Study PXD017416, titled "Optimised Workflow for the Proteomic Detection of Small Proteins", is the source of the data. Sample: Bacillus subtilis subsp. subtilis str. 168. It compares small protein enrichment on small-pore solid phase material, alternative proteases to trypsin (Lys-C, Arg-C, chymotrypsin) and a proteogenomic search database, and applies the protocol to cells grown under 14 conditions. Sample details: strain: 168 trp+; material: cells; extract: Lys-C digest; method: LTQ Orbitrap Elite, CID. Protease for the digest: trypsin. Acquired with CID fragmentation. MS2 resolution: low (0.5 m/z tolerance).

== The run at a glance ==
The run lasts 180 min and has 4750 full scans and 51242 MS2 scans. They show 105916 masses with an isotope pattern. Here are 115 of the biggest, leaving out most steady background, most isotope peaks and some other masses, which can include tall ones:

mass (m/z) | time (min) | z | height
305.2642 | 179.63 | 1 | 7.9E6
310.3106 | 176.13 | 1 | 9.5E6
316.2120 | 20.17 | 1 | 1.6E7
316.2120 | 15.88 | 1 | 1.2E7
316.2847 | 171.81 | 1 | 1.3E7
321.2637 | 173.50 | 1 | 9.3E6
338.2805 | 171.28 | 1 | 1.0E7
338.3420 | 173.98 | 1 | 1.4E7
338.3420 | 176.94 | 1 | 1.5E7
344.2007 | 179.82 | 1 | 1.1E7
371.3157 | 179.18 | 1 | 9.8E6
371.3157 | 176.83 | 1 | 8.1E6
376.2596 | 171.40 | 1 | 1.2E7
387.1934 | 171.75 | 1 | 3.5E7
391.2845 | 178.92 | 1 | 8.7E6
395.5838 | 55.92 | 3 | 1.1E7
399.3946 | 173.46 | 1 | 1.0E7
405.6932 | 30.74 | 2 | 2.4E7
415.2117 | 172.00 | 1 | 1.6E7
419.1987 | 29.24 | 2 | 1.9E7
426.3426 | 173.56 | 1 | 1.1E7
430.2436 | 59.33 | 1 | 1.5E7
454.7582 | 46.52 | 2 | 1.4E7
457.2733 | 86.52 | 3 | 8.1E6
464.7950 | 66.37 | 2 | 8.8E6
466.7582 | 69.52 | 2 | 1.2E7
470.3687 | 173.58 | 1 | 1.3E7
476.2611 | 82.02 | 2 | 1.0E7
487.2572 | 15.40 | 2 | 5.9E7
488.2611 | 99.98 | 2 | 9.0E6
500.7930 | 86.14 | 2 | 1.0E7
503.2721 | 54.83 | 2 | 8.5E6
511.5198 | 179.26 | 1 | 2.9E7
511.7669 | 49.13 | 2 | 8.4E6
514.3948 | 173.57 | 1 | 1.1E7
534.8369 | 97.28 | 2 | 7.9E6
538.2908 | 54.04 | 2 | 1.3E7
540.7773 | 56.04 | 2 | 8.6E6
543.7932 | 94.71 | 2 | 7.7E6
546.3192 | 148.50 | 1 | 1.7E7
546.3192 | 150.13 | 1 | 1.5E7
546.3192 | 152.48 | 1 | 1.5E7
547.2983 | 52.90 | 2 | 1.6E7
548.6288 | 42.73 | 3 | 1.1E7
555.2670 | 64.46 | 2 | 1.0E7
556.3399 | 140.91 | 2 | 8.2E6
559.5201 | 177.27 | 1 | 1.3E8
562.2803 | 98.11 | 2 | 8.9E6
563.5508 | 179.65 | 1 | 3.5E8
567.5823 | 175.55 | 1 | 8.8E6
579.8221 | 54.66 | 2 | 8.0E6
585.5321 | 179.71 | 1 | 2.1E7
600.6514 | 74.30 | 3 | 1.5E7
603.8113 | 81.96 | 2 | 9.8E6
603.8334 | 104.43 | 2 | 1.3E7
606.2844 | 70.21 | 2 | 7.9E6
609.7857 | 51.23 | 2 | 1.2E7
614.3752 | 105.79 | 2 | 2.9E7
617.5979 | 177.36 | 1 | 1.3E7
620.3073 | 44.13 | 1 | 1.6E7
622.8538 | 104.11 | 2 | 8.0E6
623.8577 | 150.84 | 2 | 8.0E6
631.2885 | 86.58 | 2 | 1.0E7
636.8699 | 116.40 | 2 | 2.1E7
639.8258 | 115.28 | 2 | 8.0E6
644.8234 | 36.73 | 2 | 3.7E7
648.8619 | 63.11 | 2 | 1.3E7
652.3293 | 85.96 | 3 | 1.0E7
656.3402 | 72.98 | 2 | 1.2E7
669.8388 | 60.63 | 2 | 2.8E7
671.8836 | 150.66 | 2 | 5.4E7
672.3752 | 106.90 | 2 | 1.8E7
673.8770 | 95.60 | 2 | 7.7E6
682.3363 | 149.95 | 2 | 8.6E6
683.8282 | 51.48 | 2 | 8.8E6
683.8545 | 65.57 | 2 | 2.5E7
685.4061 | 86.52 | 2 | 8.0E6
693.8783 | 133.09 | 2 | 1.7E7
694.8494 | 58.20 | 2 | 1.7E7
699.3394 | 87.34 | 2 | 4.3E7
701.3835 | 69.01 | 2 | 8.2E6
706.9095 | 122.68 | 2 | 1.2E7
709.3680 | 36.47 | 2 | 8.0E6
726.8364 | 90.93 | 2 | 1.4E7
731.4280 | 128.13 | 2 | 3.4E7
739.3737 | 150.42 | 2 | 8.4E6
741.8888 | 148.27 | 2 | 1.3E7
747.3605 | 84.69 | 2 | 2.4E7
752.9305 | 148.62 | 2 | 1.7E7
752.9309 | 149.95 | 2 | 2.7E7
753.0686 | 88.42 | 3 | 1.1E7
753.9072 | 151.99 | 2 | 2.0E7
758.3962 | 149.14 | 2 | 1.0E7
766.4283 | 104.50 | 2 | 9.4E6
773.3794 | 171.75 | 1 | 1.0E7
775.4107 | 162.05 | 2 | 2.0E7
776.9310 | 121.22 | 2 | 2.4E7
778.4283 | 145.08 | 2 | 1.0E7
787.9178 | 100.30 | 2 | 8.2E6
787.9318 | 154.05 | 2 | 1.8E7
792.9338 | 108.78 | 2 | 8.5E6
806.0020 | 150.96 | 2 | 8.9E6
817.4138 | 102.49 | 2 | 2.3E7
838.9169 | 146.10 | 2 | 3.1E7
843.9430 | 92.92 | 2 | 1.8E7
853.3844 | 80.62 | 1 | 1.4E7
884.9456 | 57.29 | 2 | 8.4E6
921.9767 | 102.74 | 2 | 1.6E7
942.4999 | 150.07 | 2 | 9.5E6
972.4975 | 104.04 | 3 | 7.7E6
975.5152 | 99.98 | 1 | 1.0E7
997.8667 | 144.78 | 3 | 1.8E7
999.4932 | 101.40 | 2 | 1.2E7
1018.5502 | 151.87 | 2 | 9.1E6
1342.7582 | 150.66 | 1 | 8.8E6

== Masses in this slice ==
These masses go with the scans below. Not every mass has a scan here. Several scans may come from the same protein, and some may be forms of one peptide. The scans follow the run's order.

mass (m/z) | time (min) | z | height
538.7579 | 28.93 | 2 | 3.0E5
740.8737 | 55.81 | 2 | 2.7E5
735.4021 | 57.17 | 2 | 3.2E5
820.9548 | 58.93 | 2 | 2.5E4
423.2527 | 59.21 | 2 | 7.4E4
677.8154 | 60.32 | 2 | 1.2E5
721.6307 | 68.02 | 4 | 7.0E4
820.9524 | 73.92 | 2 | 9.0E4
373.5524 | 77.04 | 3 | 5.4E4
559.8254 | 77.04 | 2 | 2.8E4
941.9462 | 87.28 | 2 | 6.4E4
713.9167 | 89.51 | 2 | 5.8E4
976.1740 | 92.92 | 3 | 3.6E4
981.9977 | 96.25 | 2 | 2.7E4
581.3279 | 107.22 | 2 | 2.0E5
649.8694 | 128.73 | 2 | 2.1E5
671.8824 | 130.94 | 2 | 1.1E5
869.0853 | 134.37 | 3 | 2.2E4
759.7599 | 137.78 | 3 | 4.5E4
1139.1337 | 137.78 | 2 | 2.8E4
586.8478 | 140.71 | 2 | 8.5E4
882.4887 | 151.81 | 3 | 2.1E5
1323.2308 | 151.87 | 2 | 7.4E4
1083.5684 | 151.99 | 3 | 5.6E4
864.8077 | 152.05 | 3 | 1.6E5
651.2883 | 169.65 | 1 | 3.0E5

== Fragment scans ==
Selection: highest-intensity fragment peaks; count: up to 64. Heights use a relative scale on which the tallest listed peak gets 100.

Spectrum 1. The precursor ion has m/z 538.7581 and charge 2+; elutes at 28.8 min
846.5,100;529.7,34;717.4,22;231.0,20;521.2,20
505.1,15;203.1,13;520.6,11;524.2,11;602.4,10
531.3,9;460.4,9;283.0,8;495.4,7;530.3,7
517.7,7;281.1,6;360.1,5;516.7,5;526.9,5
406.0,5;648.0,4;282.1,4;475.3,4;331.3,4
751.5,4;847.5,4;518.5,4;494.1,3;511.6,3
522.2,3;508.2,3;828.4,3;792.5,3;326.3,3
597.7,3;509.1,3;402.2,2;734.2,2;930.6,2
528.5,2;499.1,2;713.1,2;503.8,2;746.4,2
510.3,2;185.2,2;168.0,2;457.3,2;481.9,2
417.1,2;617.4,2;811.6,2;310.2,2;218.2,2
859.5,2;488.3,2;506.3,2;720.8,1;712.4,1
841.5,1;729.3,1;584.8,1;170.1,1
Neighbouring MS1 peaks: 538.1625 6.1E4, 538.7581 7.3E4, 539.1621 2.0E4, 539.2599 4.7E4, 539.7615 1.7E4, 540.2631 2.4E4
Rank 1: TEEDAAELAK
ID confidence: 0.99
Close rivals: none
Source protein: Pyrimidine-nucleoside phosphorylase (pdp, P39142)
Fragment annotation: 203.1 (a2) | 218.2 (y2) | 231.0 (b2) | 331.3 (y3) | 360.1 (b3) | 460.4 (y4) | 475.3 (b4) | 529.7 (prec-H2O++) | 531.3 (y5) | 602.4 (y6) | 717.4 (y7) | 746.4 (b7) | 828.4 (y8-H2O) | 846.5 (y8) | 847.5 (y8 iso1) | 930.6 (b9)

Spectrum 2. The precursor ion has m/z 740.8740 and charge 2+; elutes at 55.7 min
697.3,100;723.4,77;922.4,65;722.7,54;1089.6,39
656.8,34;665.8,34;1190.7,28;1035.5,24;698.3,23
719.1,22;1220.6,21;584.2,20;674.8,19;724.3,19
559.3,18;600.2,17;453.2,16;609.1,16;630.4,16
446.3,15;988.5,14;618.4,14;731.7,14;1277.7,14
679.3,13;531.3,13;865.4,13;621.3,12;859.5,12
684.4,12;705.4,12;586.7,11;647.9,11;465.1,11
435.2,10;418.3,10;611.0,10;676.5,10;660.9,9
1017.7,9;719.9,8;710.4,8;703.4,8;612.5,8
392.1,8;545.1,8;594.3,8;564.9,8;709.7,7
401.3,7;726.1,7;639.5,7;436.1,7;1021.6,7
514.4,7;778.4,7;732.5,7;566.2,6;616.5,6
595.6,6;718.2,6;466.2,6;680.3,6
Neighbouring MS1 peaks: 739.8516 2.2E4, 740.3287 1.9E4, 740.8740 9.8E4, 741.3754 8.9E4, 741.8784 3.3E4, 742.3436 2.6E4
Rank 1: IFGGALGSRETTSAN
ID confidence: 0.99
Close rivals: none
Source protein: Probable L-serine dehydratase, alpha chain (sdaAA, O34607)
Fragment annotation: 392.1 (y4) | 418.3 (a5) | 446.3 (b5) | 531.3 (a6) | 559.3 (b6) | 611.0 (y13++) | 616.5 (b7) | 684.4 (y14++) | 703.4 (b8) | 778.4 (y7) | 859.5 (b9) | 865.4 (y8) | 922.4 (y9) | 988.5 (b10) | 1035.5 (y10) | 1089.6 (b11) | 1190.7 (b12) | 1220.6 (y13) | 1277.7 (b13)

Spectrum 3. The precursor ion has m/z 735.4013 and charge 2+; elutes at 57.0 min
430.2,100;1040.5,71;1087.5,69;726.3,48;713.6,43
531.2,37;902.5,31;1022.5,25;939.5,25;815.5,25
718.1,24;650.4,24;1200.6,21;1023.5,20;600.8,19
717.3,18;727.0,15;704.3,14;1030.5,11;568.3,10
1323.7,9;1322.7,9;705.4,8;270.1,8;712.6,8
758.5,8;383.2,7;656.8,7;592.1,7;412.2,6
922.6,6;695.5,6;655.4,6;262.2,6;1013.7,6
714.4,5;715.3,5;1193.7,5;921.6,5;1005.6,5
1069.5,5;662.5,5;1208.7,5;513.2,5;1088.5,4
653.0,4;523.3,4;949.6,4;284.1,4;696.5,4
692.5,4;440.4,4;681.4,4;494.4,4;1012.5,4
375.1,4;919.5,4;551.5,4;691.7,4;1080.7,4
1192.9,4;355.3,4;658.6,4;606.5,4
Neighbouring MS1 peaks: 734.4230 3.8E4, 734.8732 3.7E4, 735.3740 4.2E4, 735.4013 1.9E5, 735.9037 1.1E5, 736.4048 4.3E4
Rank 1: VAVIGQSGNLTPADK
ID confidence: 0.99
Close rivals: none
Source protein: Pyrimidine-nucleoside phosphorylase (pdp, P39142)
Fragment annotation: 262.2 (y2) | 270.1 (b3) | 355.3 (a4) | 383.2 (b4) | 430.2 (y4) | 440.4 (b5) | 513.2 (y5-H2O) | 531.2 (y5) | 568.3 (b6) | 600.8 (y12++) | 650.4 (y13++) | 655.4 (b7) | 695.5 (b8-NH3) | 726.3 (prec-H2O++) | 758.5 (y7) | 815.5 (y8) | 902.5 (y9) | 921.6 (b10-H2O) | 922.6 (b10-NH3) | 939.5 (b10) | 1012.5 (y10-H2O) | 1022.5 (b11-H2O) | 1030.5 (y10) | 1040.5 (b11) | 1069.5 (y11-H2O) | 1087.5 (y11) | 1088.5 (y11 iso1) | 1200.6 (y12) | 1208.7 (b13) | 1323.7 (b14)

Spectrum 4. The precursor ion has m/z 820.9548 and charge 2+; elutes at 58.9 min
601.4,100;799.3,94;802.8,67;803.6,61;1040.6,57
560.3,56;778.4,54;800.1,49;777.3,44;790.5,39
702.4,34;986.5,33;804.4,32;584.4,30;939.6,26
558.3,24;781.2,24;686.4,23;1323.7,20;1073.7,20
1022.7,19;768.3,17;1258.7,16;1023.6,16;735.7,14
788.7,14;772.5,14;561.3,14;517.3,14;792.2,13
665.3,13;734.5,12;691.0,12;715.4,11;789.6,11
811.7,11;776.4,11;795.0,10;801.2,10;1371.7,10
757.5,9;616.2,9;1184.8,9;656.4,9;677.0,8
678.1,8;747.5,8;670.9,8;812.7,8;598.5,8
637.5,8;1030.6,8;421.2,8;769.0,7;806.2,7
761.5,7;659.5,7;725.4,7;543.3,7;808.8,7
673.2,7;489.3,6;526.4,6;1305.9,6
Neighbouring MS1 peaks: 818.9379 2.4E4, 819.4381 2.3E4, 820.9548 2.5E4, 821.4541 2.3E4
Relative to scan 3, the neutral mass is about 171.11 Da heavier. Recurring here: that scan's b10, b11 and b14. Moved by the same mass: that scan's y4 to 601.4 (y5 here), y5 to 702.4 (y6 here), y8 to 986.5 (y9 here), y9 to 1073.7 (y10 here), y11 to 1258.7 (y12 here).
Rank 1: VAVIGQSGNLTPADK(carb)K
ID confidence: 0.65
Close rivals: VAVIGQSGNLTPADKK(carb) [0.20]
Source protein: Pyrimidine-nucleoside phosphorylase (pdp, P39142)
Fragment annotation, assuming the first: 601.4 (y5) | 637.5 (b7-H2O) | 686.4 (y13++) | 702.4 (y6) | 939.6 (b10) | 986.5 (y9) | 1040.6 (b11) | 1073.7 (y10) | 1258.7 (y12) | 1305.9 (b14-H2O) | 1323.7 (b14) | 1371.7 (y13)

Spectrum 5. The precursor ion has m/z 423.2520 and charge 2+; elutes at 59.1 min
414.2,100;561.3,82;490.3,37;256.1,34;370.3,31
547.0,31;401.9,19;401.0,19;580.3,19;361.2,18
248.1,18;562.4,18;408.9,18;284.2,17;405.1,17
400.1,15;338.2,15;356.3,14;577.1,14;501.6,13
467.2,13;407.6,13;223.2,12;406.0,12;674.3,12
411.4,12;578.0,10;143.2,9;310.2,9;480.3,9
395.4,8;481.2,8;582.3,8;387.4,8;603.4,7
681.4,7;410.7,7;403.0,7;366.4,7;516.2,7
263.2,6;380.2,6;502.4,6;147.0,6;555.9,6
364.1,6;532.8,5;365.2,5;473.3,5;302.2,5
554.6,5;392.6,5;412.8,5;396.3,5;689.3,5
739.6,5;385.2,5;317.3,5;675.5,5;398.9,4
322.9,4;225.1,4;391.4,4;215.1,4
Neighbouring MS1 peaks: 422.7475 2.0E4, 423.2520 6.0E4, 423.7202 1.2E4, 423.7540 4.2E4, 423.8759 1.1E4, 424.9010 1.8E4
Rank 1: ELIEITK
ID confidence: 0.90
Close rivals: none
Source protein: Probable L-serine dehydratase, alpha chain (sdaAA, O34607)
Fragment annotation: 147.0 (y1) | 215.1 (a2) | 225.1 (b2-H2O) | 248.1 (y2) | 338.2 (b3-H2O) | 356.3 (b3) | 361.2 (y3) | 414.2 (prec-H2O++) | 467.2 (b4-H2O) | 473.3 (y4-NH3) | 490.3 (y4) | 580.3 (b5-H2O) | 603.4 (y5) | 681.4 (b6-H2O)

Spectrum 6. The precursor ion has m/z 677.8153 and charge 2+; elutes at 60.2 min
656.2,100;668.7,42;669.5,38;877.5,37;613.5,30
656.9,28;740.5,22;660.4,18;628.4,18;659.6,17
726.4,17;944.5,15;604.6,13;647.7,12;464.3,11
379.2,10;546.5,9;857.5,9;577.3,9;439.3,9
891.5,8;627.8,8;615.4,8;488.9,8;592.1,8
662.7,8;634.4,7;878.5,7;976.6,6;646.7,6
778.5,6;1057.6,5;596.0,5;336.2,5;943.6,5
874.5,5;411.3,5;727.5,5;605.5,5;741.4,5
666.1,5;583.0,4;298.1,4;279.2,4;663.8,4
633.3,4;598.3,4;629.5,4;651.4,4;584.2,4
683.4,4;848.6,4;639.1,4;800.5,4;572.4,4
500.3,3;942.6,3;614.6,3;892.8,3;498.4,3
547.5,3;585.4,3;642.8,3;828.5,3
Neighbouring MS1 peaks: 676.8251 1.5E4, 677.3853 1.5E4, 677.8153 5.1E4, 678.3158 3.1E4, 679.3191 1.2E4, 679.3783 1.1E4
Rank 1: (carb)-GYDVHYISTEK
ID confidence: 0.80
Close rivals: something else [0.20]
Source protein: Uncharacterized UDP-glucosyltransferase YdhE (ydhE, O05496), if the peptide is right
Fragment annotation: 379.2 (b3) | 439.3 (y7++) | 464.3 (y4) | 488.9 (y8++) | 546.5 (y9++) | 577.3 (y5) | 615.4 (b5) | 627.8 (y10++) | 668.7 (prec-H2O++) | 740.5 (y6) | 741.4 (y6 iso1) | 778.5 (b6) | 877.5 (y7) | 878.5 (y7 iso1) | 891.5 (b7) | 976.6 (y8)

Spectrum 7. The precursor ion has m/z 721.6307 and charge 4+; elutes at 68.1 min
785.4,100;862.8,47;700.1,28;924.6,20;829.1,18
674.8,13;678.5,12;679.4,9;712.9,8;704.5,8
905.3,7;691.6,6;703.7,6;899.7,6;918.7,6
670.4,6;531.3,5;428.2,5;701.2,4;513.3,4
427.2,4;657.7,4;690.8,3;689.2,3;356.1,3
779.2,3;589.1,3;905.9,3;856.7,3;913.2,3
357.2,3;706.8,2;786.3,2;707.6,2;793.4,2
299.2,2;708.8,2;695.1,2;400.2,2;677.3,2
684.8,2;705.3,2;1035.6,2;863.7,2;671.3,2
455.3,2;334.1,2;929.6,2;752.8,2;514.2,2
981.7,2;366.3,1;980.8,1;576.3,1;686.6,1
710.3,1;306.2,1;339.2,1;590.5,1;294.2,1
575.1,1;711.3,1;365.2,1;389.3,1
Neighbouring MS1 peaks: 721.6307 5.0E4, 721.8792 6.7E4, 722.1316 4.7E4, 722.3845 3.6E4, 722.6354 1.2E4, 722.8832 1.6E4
Rank 1: IGQTMPTALRETGQGGLAATPTGRELEK
ID confidence: 0.95
Close rivals: none
Source protein: Probable L-serine dehydratase, alpha chain (sdaAA, O34607)
Fragment annotation: 513.3 (b5-H2O) | 514.2 (b5-H2O iso1) | 531.3 (b5) | 700.1 (y14++) | 785.4 (y23+++) | 829.1 (y24+++) | 862.8 (y25+++) | 924.6 (y27+++)

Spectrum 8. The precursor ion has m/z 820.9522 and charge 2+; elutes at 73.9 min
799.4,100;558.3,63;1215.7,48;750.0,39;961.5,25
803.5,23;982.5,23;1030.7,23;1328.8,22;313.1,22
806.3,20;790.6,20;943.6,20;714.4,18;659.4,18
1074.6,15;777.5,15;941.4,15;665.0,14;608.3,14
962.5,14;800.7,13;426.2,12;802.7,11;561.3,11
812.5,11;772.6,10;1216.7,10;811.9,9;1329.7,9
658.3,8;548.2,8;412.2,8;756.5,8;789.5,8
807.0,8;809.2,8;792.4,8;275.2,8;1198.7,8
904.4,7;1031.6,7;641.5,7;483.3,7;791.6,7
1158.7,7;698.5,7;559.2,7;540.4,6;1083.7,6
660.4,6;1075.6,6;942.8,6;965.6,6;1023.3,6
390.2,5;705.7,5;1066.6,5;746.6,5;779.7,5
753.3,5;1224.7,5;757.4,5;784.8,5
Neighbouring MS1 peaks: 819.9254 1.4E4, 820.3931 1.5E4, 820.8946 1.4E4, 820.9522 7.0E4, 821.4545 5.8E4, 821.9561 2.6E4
Rank 1: (carb)-VAVIGQSGNLTPADKK
ID confidence: 0.90
Close rivals: none
Source protein: Pyrimidine-nucleoside phosphorylase (pdp, P39142)
Fragment annotation: 275.2 (y2) | 313.1 (b3) | 390.2 (y3) | 426.2 (b4) | 483.3 (b5) | 540.4 (y5-H2O) | 558.3 (y5) | 559.2 (y5 iso1) | 608.3 (y12++) | 641.5 (y6-H2O) | 659.4 (y6) | 660.4 (y6 iso1) | 665.0 (y13++) | 698.5 (b7) | 714.4 (y14++) | 750.0 (y15++) | 772.6 (y7) | 811.9 (prec-H2O++) | 943.6 (y9) | 965.6 (b10-NH3) | 982.5 (b10) | 1030.7 (y10) | 1031.6 (y10 iso1) | 1066.6 (b11-NH3) | 1083.7 (b11) | 1158.7 (y11) | 1198.7 (y12-NH3) | 1215.7 (y12) | 1216.7 (y12 iso1) | 1328.8 (y13) | 1329.7 (y13 iso1)

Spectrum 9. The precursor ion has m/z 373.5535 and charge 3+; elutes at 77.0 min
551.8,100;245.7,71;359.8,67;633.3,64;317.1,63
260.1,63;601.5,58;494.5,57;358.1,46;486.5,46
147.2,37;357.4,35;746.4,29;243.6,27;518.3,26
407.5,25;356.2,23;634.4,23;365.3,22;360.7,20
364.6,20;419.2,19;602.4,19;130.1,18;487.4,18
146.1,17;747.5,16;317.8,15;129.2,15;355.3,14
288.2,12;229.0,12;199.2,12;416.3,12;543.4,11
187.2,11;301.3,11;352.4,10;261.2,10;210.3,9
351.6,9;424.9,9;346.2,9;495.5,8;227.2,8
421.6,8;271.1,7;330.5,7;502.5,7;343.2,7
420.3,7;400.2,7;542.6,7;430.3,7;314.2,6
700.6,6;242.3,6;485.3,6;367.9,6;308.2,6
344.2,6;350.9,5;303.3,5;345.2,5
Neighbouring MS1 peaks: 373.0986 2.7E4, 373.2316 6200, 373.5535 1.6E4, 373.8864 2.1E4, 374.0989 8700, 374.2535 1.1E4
Rank 1: MRMVDIIIK
ID confidence: 0.99
Close rivals: none
Source protein: Pyrimidine-nucleoside phosphorylase (pdp, P39142)
Fragment annotation: 129.2 (y1-H2O) | 130.1 (y1-NH3) | 147.2 (y1) | 187.2 (y3++) | 210.3 (b3++) | 242.3 (y2-H2O) | 243.6 (y4++) | 260.1 (b4++ or y2) | 271.1 (b2-NH3) | 288.2 (b2) | 301.3 (y5++) | 308.2 (b5-H2O++) | 317.1 (b5++) | 350.9 (y6++) | 355.3 (y3-H2O) | 416.3 (y7++) | 419.2 (b3) | 420.3 (b3 iso1) | 430.3 (b7++) | 486.5 (y4) | 487.4 (y4 iso1) | 494.5 (y8++) | 518.3 (b4) | 601.5 (y5) | 602.4 (y5 iso1) | 633.3 (b5) | 634.4 (b5 iso1) | 700.6 (y6) | 746.4 (b6) | 747.5 (b6 iso1)

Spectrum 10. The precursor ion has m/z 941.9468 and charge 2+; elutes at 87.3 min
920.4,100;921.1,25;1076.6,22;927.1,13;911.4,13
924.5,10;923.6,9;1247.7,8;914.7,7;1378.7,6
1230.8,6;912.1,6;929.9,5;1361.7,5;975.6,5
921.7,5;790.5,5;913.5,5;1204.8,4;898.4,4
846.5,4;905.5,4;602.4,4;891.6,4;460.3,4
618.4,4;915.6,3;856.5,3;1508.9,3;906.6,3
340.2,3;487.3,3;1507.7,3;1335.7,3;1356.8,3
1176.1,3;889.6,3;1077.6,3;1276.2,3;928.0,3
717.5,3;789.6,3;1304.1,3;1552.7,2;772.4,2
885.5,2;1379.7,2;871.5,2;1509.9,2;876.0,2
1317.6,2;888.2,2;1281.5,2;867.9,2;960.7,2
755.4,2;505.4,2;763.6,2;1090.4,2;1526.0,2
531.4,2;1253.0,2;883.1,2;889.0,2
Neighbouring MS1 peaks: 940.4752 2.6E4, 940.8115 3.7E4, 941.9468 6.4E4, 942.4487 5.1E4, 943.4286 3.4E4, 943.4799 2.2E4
Compared with scan 1, this peptide measures about 806.38 Da heavier. Shared peaks include scan 1's y4, y5, y6, y7 and y8. Moved by the same mass: scan 1's b4 to 1281.5 (b12 here), b7 to 1552.7 (b15 here).
Rank 1: TGAGAFMK(carb)TEEDAAELAK
ID confidence: 0.90
Close rivals: none
Source protein: Pyrimidine-nucleoside phosphorylase (pdp, P39142)
Fragment annotation: 340.2 (b5-H2O) | 460.3 (y4) | 487.3 (b6-H2O) | 505.4 (b6) | 531.4 (y5) | 602.4 (y6) | 618.4 (b7-H2O) | 717.5 (y7) | 763.6 (y13++) | 789.6 (b8-H2O) | 790.5 (b8-NH3) | 846.5 (y8) | 975.6 (y9) | 1076.6 (y10) | 1077.6 (y10 iso1) | 1247.7 (y11) | 1281.5 (b12) | 1361.7 (y12-NH3) | 1378.7 (y12) | 1379.7 (y12 iso1) | 1507.7 (y13-H2O) | 1552.7 (b15)

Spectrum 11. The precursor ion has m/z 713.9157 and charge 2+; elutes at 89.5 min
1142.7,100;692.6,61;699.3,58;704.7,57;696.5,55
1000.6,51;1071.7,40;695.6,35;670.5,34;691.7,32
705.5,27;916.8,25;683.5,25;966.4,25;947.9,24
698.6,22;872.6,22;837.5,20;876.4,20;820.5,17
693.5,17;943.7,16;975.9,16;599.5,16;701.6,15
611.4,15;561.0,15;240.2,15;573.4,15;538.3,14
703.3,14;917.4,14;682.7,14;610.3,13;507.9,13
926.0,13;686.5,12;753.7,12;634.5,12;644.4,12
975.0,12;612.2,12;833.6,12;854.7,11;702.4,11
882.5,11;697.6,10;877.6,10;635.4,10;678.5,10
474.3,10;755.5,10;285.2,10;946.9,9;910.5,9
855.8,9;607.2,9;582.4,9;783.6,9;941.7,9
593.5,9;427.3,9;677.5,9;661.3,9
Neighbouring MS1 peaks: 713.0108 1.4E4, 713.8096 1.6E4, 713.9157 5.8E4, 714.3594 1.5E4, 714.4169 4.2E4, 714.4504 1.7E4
Rank 1: K(carb)IAAGADAIVLDVK
ID confidence: 0.65
Close rivals: (carb)-KIAAGADAIVLDVK [0.25]; something else [0.10]
Source protein: Pyrimidine-nucleoside phosphorylase (pdp, P39142)
Fragment annotation, assuming the first: 285.2 (b2) | 427.3 (b4) | 474.3 (y4) | 538.3 (b6-NH3) | 573.4 (y5) | 670.5 (b7) | 686.5 (y6) | 704.7 (prec-H2O++) | 837.5 (b9-NH3) | 854.7 (b9 or y8-H2O) | 872.6 (y8) | 943.7 (y9) | 1000.6 (y10) | 1071.7 (y11) | 1142.7 (y12)

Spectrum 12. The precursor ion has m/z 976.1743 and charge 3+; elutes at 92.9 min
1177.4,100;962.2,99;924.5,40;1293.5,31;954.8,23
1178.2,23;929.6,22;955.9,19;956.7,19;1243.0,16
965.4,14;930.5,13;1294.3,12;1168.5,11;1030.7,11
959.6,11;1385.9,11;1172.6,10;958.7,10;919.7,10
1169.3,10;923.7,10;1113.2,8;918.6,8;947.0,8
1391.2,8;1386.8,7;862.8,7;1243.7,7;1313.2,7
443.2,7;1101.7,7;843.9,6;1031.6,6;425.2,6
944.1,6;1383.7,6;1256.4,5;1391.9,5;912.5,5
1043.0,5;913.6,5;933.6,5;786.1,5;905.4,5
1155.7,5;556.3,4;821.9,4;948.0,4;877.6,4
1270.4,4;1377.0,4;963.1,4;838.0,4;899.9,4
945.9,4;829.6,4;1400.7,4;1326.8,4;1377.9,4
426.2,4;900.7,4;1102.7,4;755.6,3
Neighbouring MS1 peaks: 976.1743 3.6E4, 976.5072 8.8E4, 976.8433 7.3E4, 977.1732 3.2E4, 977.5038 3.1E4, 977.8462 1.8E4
Rank 1: (carb)-IGQTMPTALRETGQGGLAATPTGRELEK
ID confidence: 0.85
Close rivals: something else [0.15]
Source protein: Probable L-serine dehydratase, alpha chain (sdaAA, O34607)
Fragment annotation: 425.2 (b4-H2O) | 443.2 (b4) | 556.3 (b5-H2O) | 912.5 (y8-NH3) | 924.5 (y27+++) | 929.6 (y8) | 930.5 (y8 iso1) | 1030.7 (y9) | 1031.6 (y9 iso1) | 1101.7 (y10) | 1102.7 (y10 iso1) | 1155.7 (y11-NH3) | 1172.6 (y11) | 1177.4 (y23++) | 1243.0 (y24++) | 1293.5 (y25++) | 1385.9 (y27++)

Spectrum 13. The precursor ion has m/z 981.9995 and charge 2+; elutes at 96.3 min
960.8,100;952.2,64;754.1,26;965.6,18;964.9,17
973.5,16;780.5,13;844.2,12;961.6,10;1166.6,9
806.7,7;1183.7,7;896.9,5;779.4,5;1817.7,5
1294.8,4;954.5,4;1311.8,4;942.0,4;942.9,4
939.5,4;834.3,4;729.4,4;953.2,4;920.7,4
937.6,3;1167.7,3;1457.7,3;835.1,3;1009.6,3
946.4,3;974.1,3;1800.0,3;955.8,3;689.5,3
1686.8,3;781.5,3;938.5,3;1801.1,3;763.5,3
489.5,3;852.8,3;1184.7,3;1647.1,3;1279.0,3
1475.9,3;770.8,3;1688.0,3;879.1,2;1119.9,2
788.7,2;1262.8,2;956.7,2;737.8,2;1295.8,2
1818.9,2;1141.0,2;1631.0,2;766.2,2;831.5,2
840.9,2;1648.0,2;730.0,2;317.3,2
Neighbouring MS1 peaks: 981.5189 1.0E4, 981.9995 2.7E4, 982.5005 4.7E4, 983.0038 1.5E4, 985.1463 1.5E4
Rank 1: (carb)-QAVDEVLRNDQYTAGIK
ID confidence: 0.80
Close rivals: something else [0.20]
Source protein: Uncharacterized UDP-glucosyltransferase YdhE (ydhE, O05496), if the peptide is right
Fragment annotation: 317.3 (y3) | 489.5 (y5) | 689.5 (y12++) | 754.1 (y13++) | 763.5 (y7-NH3) | 780.5 (y7 or b7-H2O) | 937.6 (b8-NH3) | 954.5 (b8) | 1009.6 (y9) | 1166.6 (b10-NH3) | 1167.7 (b10-NH3 iso1) | 1183.7 (b10) | 1184.7 (b10 iso1) | 1294.8 (b11-NH3) | 1295.8 (b11-NH3 iso1) | 1311.8 (b11) | 1457.7 (b12-NH3) | 1686.8 (b15-NH3) | 1800.0 (b16-NH3) | 1801.1 (b16-NH3 iso1)

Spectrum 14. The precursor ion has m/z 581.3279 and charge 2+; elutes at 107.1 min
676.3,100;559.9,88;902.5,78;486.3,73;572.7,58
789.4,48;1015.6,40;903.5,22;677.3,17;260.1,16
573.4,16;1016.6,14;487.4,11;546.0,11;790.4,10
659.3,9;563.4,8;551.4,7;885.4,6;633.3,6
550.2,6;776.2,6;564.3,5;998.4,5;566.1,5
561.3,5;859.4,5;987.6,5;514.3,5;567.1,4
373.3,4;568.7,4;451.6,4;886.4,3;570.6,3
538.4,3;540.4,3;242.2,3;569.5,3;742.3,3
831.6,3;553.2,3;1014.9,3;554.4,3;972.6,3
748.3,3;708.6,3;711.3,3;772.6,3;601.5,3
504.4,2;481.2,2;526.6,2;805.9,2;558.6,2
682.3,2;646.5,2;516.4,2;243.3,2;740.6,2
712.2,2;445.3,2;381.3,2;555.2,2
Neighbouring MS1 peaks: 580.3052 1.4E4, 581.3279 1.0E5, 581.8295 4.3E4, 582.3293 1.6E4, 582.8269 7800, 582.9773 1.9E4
Relative to scan 9, the neutral mass is about 43.00 Da heavier. Recurring here: that scan's y4 and y5. Moved by the same mass: scan 9's b4 to 561.3, b5 to 676.3, b6 to 789.4.
Rank 1: (carb)-MRMVDIIIK
ID confidence: 0.80
Close rivals: something else [0.20]
Source protein: Pyrimidine-nucleoside phosphorylase (pdp, P39142), if the peptide is right
Fragment annotation: 242.2 (y2-H2O) | 260.1 (y2) | 373.3 (y3) | 445.3 (b3-NH3) | 486.3 (y4) | 487.4 (y4 iso1) | 561.3 (b4) | 572.7 (prec-H2O++) | 601.5 (y5) | 659.3 (b5-NH3) | 676.3 (b5) | 677.3 (b5 iso1) | 789.4 (b6) | 790.4 (b6 iso1) | 831.6 (y7) | 885.4 (b7-NH3) | 886.4 (b7-NH3 iso1) | 902.5 (b7) | 903.5 (b7 iso1) | 998.4 (b8-NH3) | 1015.6 (b8) | 1016.6 (b8 iso1)

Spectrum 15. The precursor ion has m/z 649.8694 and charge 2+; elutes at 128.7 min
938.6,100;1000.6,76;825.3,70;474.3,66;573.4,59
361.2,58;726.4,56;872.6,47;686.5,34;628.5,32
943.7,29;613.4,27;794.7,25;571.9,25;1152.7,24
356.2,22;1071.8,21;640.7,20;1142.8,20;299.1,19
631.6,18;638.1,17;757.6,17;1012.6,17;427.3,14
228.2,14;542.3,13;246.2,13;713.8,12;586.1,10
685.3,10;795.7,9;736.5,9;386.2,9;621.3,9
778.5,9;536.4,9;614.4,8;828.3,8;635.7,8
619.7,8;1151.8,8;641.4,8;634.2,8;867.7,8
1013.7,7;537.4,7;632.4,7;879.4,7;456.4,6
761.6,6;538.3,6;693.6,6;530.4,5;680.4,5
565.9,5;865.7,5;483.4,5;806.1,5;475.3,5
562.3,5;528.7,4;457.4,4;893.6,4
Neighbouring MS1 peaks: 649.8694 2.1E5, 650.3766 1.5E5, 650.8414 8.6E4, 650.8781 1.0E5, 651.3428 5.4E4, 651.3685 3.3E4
Rank 1: (carb)-IAAGADAIVLDVK
ID confidence: 0.90
Close rivals: none
Source protein: Pyrimidine-nucleoside phosphorylase (pdp, P39142)
Fragment annotation: 228.2 (b2) | 246.2 (y2) | 299.1 (b3) | 356.2 (b4) | 361.2 (y3) | 427.3 (b5) | 456.4 (y4-H2O) | 474.3 (y4) | 475.3 (y4 iso1) | 536.4 (y11++) | 542.3 (b6) | 571.9 (y12++) | 573.4 (y5) | 613.4 (b7) | 614.4 (b7 iso1) | 640.7 (prec-H2O++) | 686.5 (y6) | 726.4 (b8) | 757.6 (y7) | 825.3 (b9) | 872.6 (y8) | 938.6 (b10) | 943.7 (y9) | 1000.6 (y10) | 1142.8 (y12) | 1152.7 (b12)

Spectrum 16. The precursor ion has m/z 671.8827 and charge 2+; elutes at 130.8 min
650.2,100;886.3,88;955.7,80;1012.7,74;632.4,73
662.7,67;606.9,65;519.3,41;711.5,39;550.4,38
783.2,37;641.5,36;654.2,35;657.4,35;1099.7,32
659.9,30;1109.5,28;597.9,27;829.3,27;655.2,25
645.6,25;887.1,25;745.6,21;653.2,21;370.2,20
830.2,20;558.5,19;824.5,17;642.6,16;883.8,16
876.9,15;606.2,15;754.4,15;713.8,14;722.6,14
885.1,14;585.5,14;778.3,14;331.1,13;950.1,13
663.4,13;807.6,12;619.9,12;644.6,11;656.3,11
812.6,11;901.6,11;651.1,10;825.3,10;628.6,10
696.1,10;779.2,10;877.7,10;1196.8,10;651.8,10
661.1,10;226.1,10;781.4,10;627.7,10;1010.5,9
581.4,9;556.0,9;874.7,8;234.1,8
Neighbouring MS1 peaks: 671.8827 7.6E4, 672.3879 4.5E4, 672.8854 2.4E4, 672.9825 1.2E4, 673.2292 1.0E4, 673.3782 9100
Rank 1: (carb)-SLSGPLILDAVSK
ID confidence: 0.80
Close rivals: something else [0.20]
Source protein: Probable L-serine dehydratase, alpha chain (sdaAA, O34607), if the peptide is right
Fragment annotation: 226.1 (b2-H2O) | 234.1 (y2) | 331.1 (b3) | 370.2 (b4-H2O) | 519.3 (y5) | 550.4 (y11++) | 606.9 (y12++) | 632.4 (y6) | 662.7 (prec-H2O++) | 711.5 (b7) | 745.6 (y7) | 824.5 (b8) | 955.7 (y9) | 1010.5 (b10) | 1012.7 (y10) | 1099.7 (y11) | 1109.5 (b11) | 1196.8 (b12)

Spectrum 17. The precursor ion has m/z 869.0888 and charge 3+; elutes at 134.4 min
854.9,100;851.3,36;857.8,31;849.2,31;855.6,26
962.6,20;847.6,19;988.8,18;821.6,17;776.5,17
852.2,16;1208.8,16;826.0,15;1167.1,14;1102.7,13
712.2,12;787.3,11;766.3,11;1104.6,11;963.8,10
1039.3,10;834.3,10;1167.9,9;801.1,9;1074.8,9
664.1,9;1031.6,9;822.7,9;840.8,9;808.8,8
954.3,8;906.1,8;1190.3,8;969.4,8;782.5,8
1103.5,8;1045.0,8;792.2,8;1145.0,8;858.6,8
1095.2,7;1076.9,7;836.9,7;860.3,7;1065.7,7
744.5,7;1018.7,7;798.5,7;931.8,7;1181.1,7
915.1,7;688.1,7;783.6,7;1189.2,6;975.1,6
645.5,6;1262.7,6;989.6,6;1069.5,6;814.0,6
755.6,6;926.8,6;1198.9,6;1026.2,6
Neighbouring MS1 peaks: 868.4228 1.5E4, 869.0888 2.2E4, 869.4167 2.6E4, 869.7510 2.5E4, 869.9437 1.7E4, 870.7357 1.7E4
Rank 1: (carb)-TKEDIFQQMDHNLSVMEAAVQK
ID confidence: 0.60
Close rivals: TK(carb)EDIFQQMDHNLSVMEAAVQK [0.25]; something else [0.15]
Source protein: Probable L-serine dehydratase, alpha chain (sdaAA, O34607)
Fragment annotation, assuming the first: 645.5 (y6) | 664.1 (y12++) | 766.3 (b12++) | 776.5 (y7) | 787.3 (y14++) | 851.3 (y15++) | 915.1 (y16++) | 962.6 (y9) | 988.8 (y17++) | 1045.0 (y18++) | 1102.7 (y19++) | 1167.1 (y20++)

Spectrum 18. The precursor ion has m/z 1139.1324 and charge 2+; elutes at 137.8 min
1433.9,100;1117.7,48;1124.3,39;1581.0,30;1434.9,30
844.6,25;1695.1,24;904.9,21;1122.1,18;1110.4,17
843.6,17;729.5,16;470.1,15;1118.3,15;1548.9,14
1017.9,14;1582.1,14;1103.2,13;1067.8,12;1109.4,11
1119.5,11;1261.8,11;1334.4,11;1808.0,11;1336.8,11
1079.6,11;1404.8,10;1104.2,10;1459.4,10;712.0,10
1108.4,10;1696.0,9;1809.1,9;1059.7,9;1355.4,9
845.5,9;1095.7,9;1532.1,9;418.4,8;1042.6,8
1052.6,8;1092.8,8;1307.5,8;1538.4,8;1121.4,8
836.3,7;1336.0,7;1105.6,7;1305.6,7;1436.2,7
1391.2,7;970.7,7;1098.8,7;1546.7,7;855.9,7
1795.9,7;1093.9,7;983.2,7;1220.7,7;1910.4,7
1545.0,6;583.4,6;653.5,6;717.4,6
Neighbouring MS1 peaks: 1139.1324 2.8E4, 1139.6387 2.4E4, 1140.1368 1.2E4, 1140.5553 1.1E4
Rank 1: (carb)-TVLILNFPAEGHVNPTLGITK
ID confidence: 0.85
Close rivals: something else [0.15]
Source protein: Uncharacterized UDP-glucosyltransferase YdhE (ydhE, O05496)
Fragment annotation: 418.4 (y4) | 583.4 (b5) | 717.4 (y14++) | 729.5 (y7) | 843.6 (y8) | 844.6 (b7) | 845.5 (b7 iso1) | 904.9 (y17++) | 1017.9 (y19++) | 1079.6 (y10) | 1336.0 (b12) | 1336.8 (y13) | 1433.9 (y14) | 1434.9 (b13) | 1548.9 (b14) | 1581.0 (y15) | 1582.1 (y15 iso1) | 1695.1 (y16) | 1696.0 (y16 iso1) | 1808.0 (y17) | 1809.1 (y17 iso1)

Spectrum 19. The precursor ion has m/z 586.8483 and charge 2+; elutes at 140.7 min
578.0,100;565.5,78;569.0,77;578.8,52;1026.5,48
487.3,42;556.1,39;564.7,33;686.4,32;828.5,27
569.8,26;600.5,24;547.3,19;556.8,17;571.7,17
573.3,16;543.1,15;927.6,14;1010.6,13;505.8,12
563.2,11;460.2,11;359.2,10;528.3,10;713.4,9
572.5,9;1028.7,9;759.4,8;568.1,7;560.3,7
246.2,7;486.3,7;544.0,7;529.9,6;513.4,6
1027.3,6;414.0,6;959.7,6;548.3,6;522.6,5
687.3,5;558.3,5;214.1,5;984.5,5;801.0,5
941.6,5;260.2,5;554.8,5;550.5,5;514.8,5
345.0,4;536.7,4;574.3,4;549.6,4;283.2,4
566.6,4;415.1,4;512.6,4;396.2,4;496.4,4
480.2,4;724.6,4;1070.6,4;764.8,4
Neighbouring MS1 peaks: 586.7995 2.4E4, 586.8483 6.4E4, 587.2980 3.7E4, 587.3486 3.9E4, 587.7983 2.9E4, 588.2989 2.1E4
Rank 1: (carb)-TSLDILQIVK
ID confidence: 0.90
Close rivals: none
Source protein: Uncharacterized UDP-glucosyltransferase YdhE (ydhE, O05496)
Fragment annotation: 214.1 (b2-H2O) | 246.2 (y2) | 345.0 (b3) | 359.2 (y3) | 460.2 (b4) | 487.3 (y4) | 505.8 (y9-H2O++) | 514.8 (y9++) | 573.3 (b5) | 574.3 (b5 iso1) | 578.0 (prec-H2O++) | 600.5 (y5) | 686.4 (b6) | 687.3 (b6 iso1) | 713.4 (y6) | 828.5 (y7) | 927.6 (b8) | 941.6 (y8) | 1010.6 (y9-H2O) | 1026.5 (b9) | 1027.3 (b9 iso1) | 1028.7 (y9)

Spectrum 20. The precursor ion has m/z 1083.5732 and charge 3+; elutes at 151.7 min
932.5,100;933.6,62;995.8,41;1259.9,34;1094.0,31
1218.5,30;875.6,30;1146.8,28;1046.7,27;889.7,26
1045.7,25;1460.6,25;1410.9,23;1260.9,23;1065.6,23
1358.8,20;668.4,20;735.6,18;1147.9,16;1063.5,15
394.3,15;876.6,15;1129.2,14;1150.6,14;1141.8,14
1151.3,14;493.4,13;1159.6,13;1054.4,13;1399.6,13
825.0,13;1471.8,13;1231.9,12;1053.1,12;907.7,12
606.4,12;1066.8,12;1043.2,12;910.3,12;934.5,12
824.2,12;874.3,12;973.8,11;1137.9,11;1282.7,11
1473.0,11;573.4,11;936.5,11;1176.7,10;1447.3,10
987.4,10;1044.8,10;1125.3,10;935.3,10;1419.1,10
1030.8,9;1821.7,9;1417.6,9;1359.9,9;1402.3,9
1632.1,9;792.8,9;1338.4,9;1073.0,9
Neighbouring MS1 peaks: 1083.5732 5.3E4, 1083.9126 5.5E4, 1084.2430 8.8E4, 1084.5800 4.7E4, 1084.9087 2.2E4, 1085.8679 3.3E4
Rank 1: (carb)-EAIDTLKGEGPEDLHELVLTLGSQMVVLAK
ID confidence: 0.25
Close rivals: something else [0.75]
Source protein: Pyrimidine-nucleoside phosphorylase (pdp, P39142), if the peptide is right
Fragment annotation: 573.4 (b5) | 668.4 (b6-H2O) | 735.6 (b20+++) | 825.0 (b15++) | 875.6 (y8) | 876.6 (y8 iso1) | 889.7 (b16++) | 907.7 (b25+++) | 932.5 (y9) | 933.6 (y9 iso1) | 973.8 (b27+++) | 995.8 (b18++) | 1043.2 (b19-H2O++) | 1045.7 (y10) | 1094.0 (b20-H2O++ or b20-NH3++) | 1125.3 (y21++) | 1146.8 (y11) | 1147.9 (y11 iso1) | 1218.5 (y23++) | 1259.9 (y12) | 1260.9 (y12 iso1) | 1358.8 (y13) | 1359.9 (y13 iso1) | 1471.8 (y14)

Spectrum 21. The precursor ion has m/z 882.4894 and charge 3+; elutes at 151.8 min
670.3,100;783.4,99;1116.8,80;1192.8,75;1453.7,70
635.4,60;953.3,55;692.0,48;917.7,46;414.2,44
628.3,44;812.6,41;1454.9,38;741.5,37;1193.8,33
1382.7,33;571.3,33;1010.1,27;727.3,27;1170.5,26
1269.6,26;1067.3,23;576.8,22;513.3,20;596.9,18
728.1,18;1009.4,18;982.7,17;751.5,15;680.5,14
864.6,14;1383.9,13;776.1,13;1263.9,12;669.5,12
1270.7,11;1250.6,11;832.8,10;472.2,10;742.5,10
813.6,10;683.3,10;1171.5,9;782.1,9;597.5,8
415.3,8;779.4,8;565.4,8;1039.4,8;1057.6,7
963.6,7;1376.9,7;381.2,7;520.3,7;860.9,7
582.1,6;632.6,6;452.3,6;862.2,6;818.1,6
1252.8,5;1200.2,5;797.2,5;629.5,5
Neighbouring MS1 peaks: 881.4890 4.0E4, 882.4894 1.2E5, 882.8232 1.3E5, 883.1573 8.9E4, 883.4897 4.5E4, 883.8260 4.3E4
Rank 1: (carb)-HSTGGVGDTTTLVLAPLVAALDVPVAK
ID confidence: 0.40
Close rivals: something else [0.60]
Source protein: Pyrimidine-nucleoside phosphorylase (pdp, P39142), if the peptide is right
Fragment annotation: 414.2 (y4) | 415.3 (y4 iso1) | 513.3 (y5) | 596.9 (y12++) | 628.3 (y6) | 629.5 (y6 iso1) | 632.6 (y13++) | 635.4 (b13++) | 692.0 (b14++) | 727.3 (b15++) | 741.5 (y7) | 742.5 (y7 iso1) | 776.1 (b16++) | 812.6 (y8) | 813.6 (y8 iso1) | 832.8 (b17++) | 917.7 (b19++) | 953.3 (b20++) | 982.7 (y10) | 1009.4 (b21++) | 1039.4 (b11-H2O) | 1057.6 (b11) | 1067.3 (b22++) | 1116.8 (b23++) | 1170.5 (b12) | 1171.5 (b12 iso1) | 1192.8 (y12) | 1193.8 (y12 iso1) | 1250.6 (b26++) | 1263.9 (y13) | 1269.6 (b13) | 1270.7 (b13 iso1) | 1376.9 (y14) | 1382.7 (b14) | 1383.9 (b14 iso1) | 1453.7 (b15) | 1454.9 (b15 iso1)

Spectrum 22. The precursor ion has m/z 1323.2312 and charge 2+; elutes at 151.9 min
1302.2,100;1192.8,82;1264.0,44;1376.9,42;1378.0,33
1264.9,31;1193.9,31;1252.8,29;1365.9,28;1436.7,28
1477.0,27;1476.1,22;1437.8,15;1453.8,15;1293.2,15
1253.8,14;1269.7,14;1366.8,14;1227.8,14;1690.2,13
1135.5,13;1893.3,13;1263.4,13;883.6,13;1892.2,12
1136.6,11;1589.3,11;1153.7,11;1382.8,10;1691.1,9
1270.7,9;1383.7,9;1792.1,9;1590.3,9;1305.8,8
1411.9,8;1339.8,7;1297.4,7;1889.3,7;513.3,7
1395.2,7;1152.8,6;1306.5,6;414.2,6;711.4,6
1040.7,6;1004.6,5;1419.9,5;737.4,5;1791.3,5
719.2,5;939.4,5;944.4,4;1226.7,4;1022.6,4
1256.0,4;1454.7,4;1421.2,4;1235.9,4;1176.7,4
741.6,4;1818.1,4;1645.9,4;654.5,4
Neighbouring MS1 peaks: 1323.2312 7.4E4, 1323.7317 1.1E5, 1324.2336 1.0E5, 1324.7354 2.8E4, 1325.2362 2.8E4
Rank 1: (carb)-HSTGGVGDTTTLVLAPLVAALDVPVAK
ID confidence: 0.80
Close rivals: something else [0.20]
Source protein: Pyrimidine-nucleoside phosphorylase (pdp, P39142), if the peptide is right
Fragment annotation: 414.2 (y4) | 737.4 (b8-NH3) | 741.6 (y7) | 883.6 (y9) | 939.4 (b10-NH3) | 1152.8 (b12-H2O) | 1192.8 (y12) | 1193.9 (y12 iso1) | 1264.0 (y13) | 1264.9 (y13 iso1) | 1269.7 (b13) | 1270.7 (b13 iso1) | 1376.9 (y14) | 1378.0 (y14 iso1) | 1382.8 (b14) | 1383.7 (b14 iso1) | 1453.8 (b15) | 1454.7 (b15 iso1) | 1476.1 (y15) | 1589.3 (y16) | 1590.3 (y16 iso1) | 1645.9 (b17-H2O) | 1690.2 (y17) | 1691.1 (y17 iso1) | 1791.3 (y18) | 1892.2 (y19) | 1893.3 (y19 iso1)

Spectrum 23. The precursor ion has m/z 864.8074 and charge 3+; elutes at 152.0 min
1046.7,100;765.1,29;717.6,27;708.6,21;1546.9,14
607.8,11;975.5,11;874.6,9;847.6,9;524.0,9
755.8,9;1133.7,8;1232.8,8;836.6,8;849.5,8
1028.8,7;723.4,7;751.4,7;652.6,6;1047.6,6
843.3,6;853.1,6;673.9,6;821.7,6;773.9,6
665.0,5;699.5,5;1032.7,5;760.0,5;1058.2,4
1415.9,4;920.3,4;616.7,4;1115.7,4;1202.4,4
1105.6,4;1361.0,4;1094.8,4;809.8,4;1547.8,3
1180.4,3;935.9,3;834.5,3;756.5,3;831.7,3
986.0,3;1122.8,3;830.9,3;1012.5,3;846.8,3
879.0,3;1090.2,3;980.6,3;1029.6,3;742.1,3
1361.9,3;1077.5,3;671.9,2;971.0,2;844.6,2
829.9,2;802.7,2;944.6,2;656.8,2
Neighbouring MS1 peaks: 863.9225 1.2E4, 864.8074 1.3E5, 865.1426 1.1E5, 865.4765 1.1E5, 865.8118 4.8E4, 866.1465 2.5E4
Rank 1: (carb)-LYALRDVTGTVNSIPLIASSIMSK
ID confidence: 0.60
Close rivals: something else [0.40]
Source protein: Pyrimidine-nucleoside phosphorylase (pdp, P39142), if the peptide is right
Fragment annotation: 524.0 (y10++) | 652.6 (y6) | 708.6 (b13-H2O++) | 717.6 (b13++) | 723.4 (y7) | 765.1 (b14-H2O++) | 809.8 (y16++) | 836.6 (y8) | 874.6 (b7) | 975.5 (b8) | 1028.8 (y10-H2O) | 1029.6 (y10-H2O iso1) | 1032.7 (b9) | 1046.7 (y10) | 1047.6 (y10 iso1) | 1058.2 (b20++) | 1115.7 (b10-H2O) | 1133.7 (b10) | 1180.4 (b22++) | 1232.8 (b11) | 1361.0 (y13) | 1361.9 (y13 iso1) | 1415.9 (b13-H2O) | 1546.9 (b14) | 1547.8 (b14 iso1)

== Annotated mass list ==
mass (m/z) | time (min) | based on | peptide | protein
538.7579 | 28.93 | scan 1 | TEEDAAELAK | pdp
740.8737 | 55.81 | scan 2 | IFGGALGSRETTSAN | sdaAA
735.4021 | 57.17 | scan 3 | VAVIGQSGNLTPADK | pdp
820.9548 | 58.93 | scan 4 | VAVIGQSGNLTPADK(carb)K (site uncertain) | pdp
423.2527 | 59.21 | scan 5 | ELIEITK | sdaAA
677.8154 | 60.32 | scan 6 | (carb)-GYDVHYISTEK (uncertain) | ydhE, if the peptide is right
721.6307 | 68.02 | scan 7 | IGQTMPTALRETGQGGLAATPTGRELEK | sdaAA
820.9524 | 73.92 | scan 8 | (carb)-VAVIGQSGNLTPADKK | pdp
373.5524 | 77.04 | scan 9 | MRMVDIIIK | pdp
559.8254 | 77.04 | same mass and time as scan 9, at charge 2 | MRMVDIIIK | pdp
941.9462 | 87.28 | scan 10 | TGAGAFMK(carb)TEEDAAELAK | pdp
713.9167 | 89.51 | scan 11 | K(carb)IAAGADAIVLDVK (site uncertain) | pdp
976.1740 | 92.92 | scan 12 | (carb)-IGQTMPTALRETGQGGLAATPTGRELEK | sdaAA
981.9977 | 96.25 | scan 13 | (carb)-QAVDEVLRNDQYTAGIK (uncertain) | ydhE, if the peptide is right
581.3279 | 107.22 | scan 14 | (carb)-MRMVDIIIK (uncertain) | pdp, if the peptide is right
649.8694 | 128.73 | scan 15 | (carb)-IAAGADAIVLDVK | pdp
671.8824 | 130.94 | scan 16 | (carb)-SLSGPLILDAVSK (uncertain) | sdaAA, if the peptide is right
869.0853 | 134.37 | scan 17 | (carb)-TKEDIFQQMDHNLSVMEAAVQK (site uncertain) | sdaAA
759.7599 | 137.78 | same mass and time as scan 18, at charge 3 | (carb)-TVLILNFPAEGHVNPTLGITK | ydhE
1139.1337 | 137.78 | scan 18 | (carb)-TVLILNFPAEGHVNPTLGITK | ydhE
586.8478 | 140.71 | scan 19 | (carb)-TSLDILQIVK | ydhE
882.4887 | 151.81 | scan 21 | (carb)-HSTGGVGDTTTLVLAPLVAALDVPVAK (only a guess) | pdp, if the peptide is right
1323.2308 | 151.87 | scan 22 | (carb)-HSTGGVGDTTTLVLAPLVAALDVPVAK (uncertain) | pdp, if the peptide is right
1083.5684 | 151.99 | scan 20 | (carb)-EAIDTLKGEGPEDLHELVLTLGSQMVVLAK (only a guess) | pdp, if the peptide is right
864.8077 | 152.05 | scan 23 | (carb)-LYALRDVTGTVNSIPLIASSIMSK (uncertain) | pdp, if the peptide is right
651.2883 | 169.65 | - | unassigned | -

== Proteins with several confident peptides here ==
- Scans 1, 3, 4, 8, 9, 10, 11 and 15: 7 peptides of Pyrimidine-nucleoside phosphorylase (pdp, P39142). These scans cover residues 1-9, 148-163 and 188-219 of its 433 residues. Scans 14, 20, 21, 22 and 23 may belong here too.
- Scans 2, 5, 7, 12 and 17: 4 peptides of Probable L-serine dehydratase, alpha chain (sdaAA, O34607). These scans cover residues 7-13, 34-55, 257-284 and 286-300 of its 300 residues. Scan 16 may belong here too.
- Scans 18 and 19: 2 peptides of Uncharacterized UDP-glucosyltransferase YdhE (ydhE, O05496). These scans cover residues 3-23 and 81-90 of its 395 residues. Scans 6 and 13 may belong here too.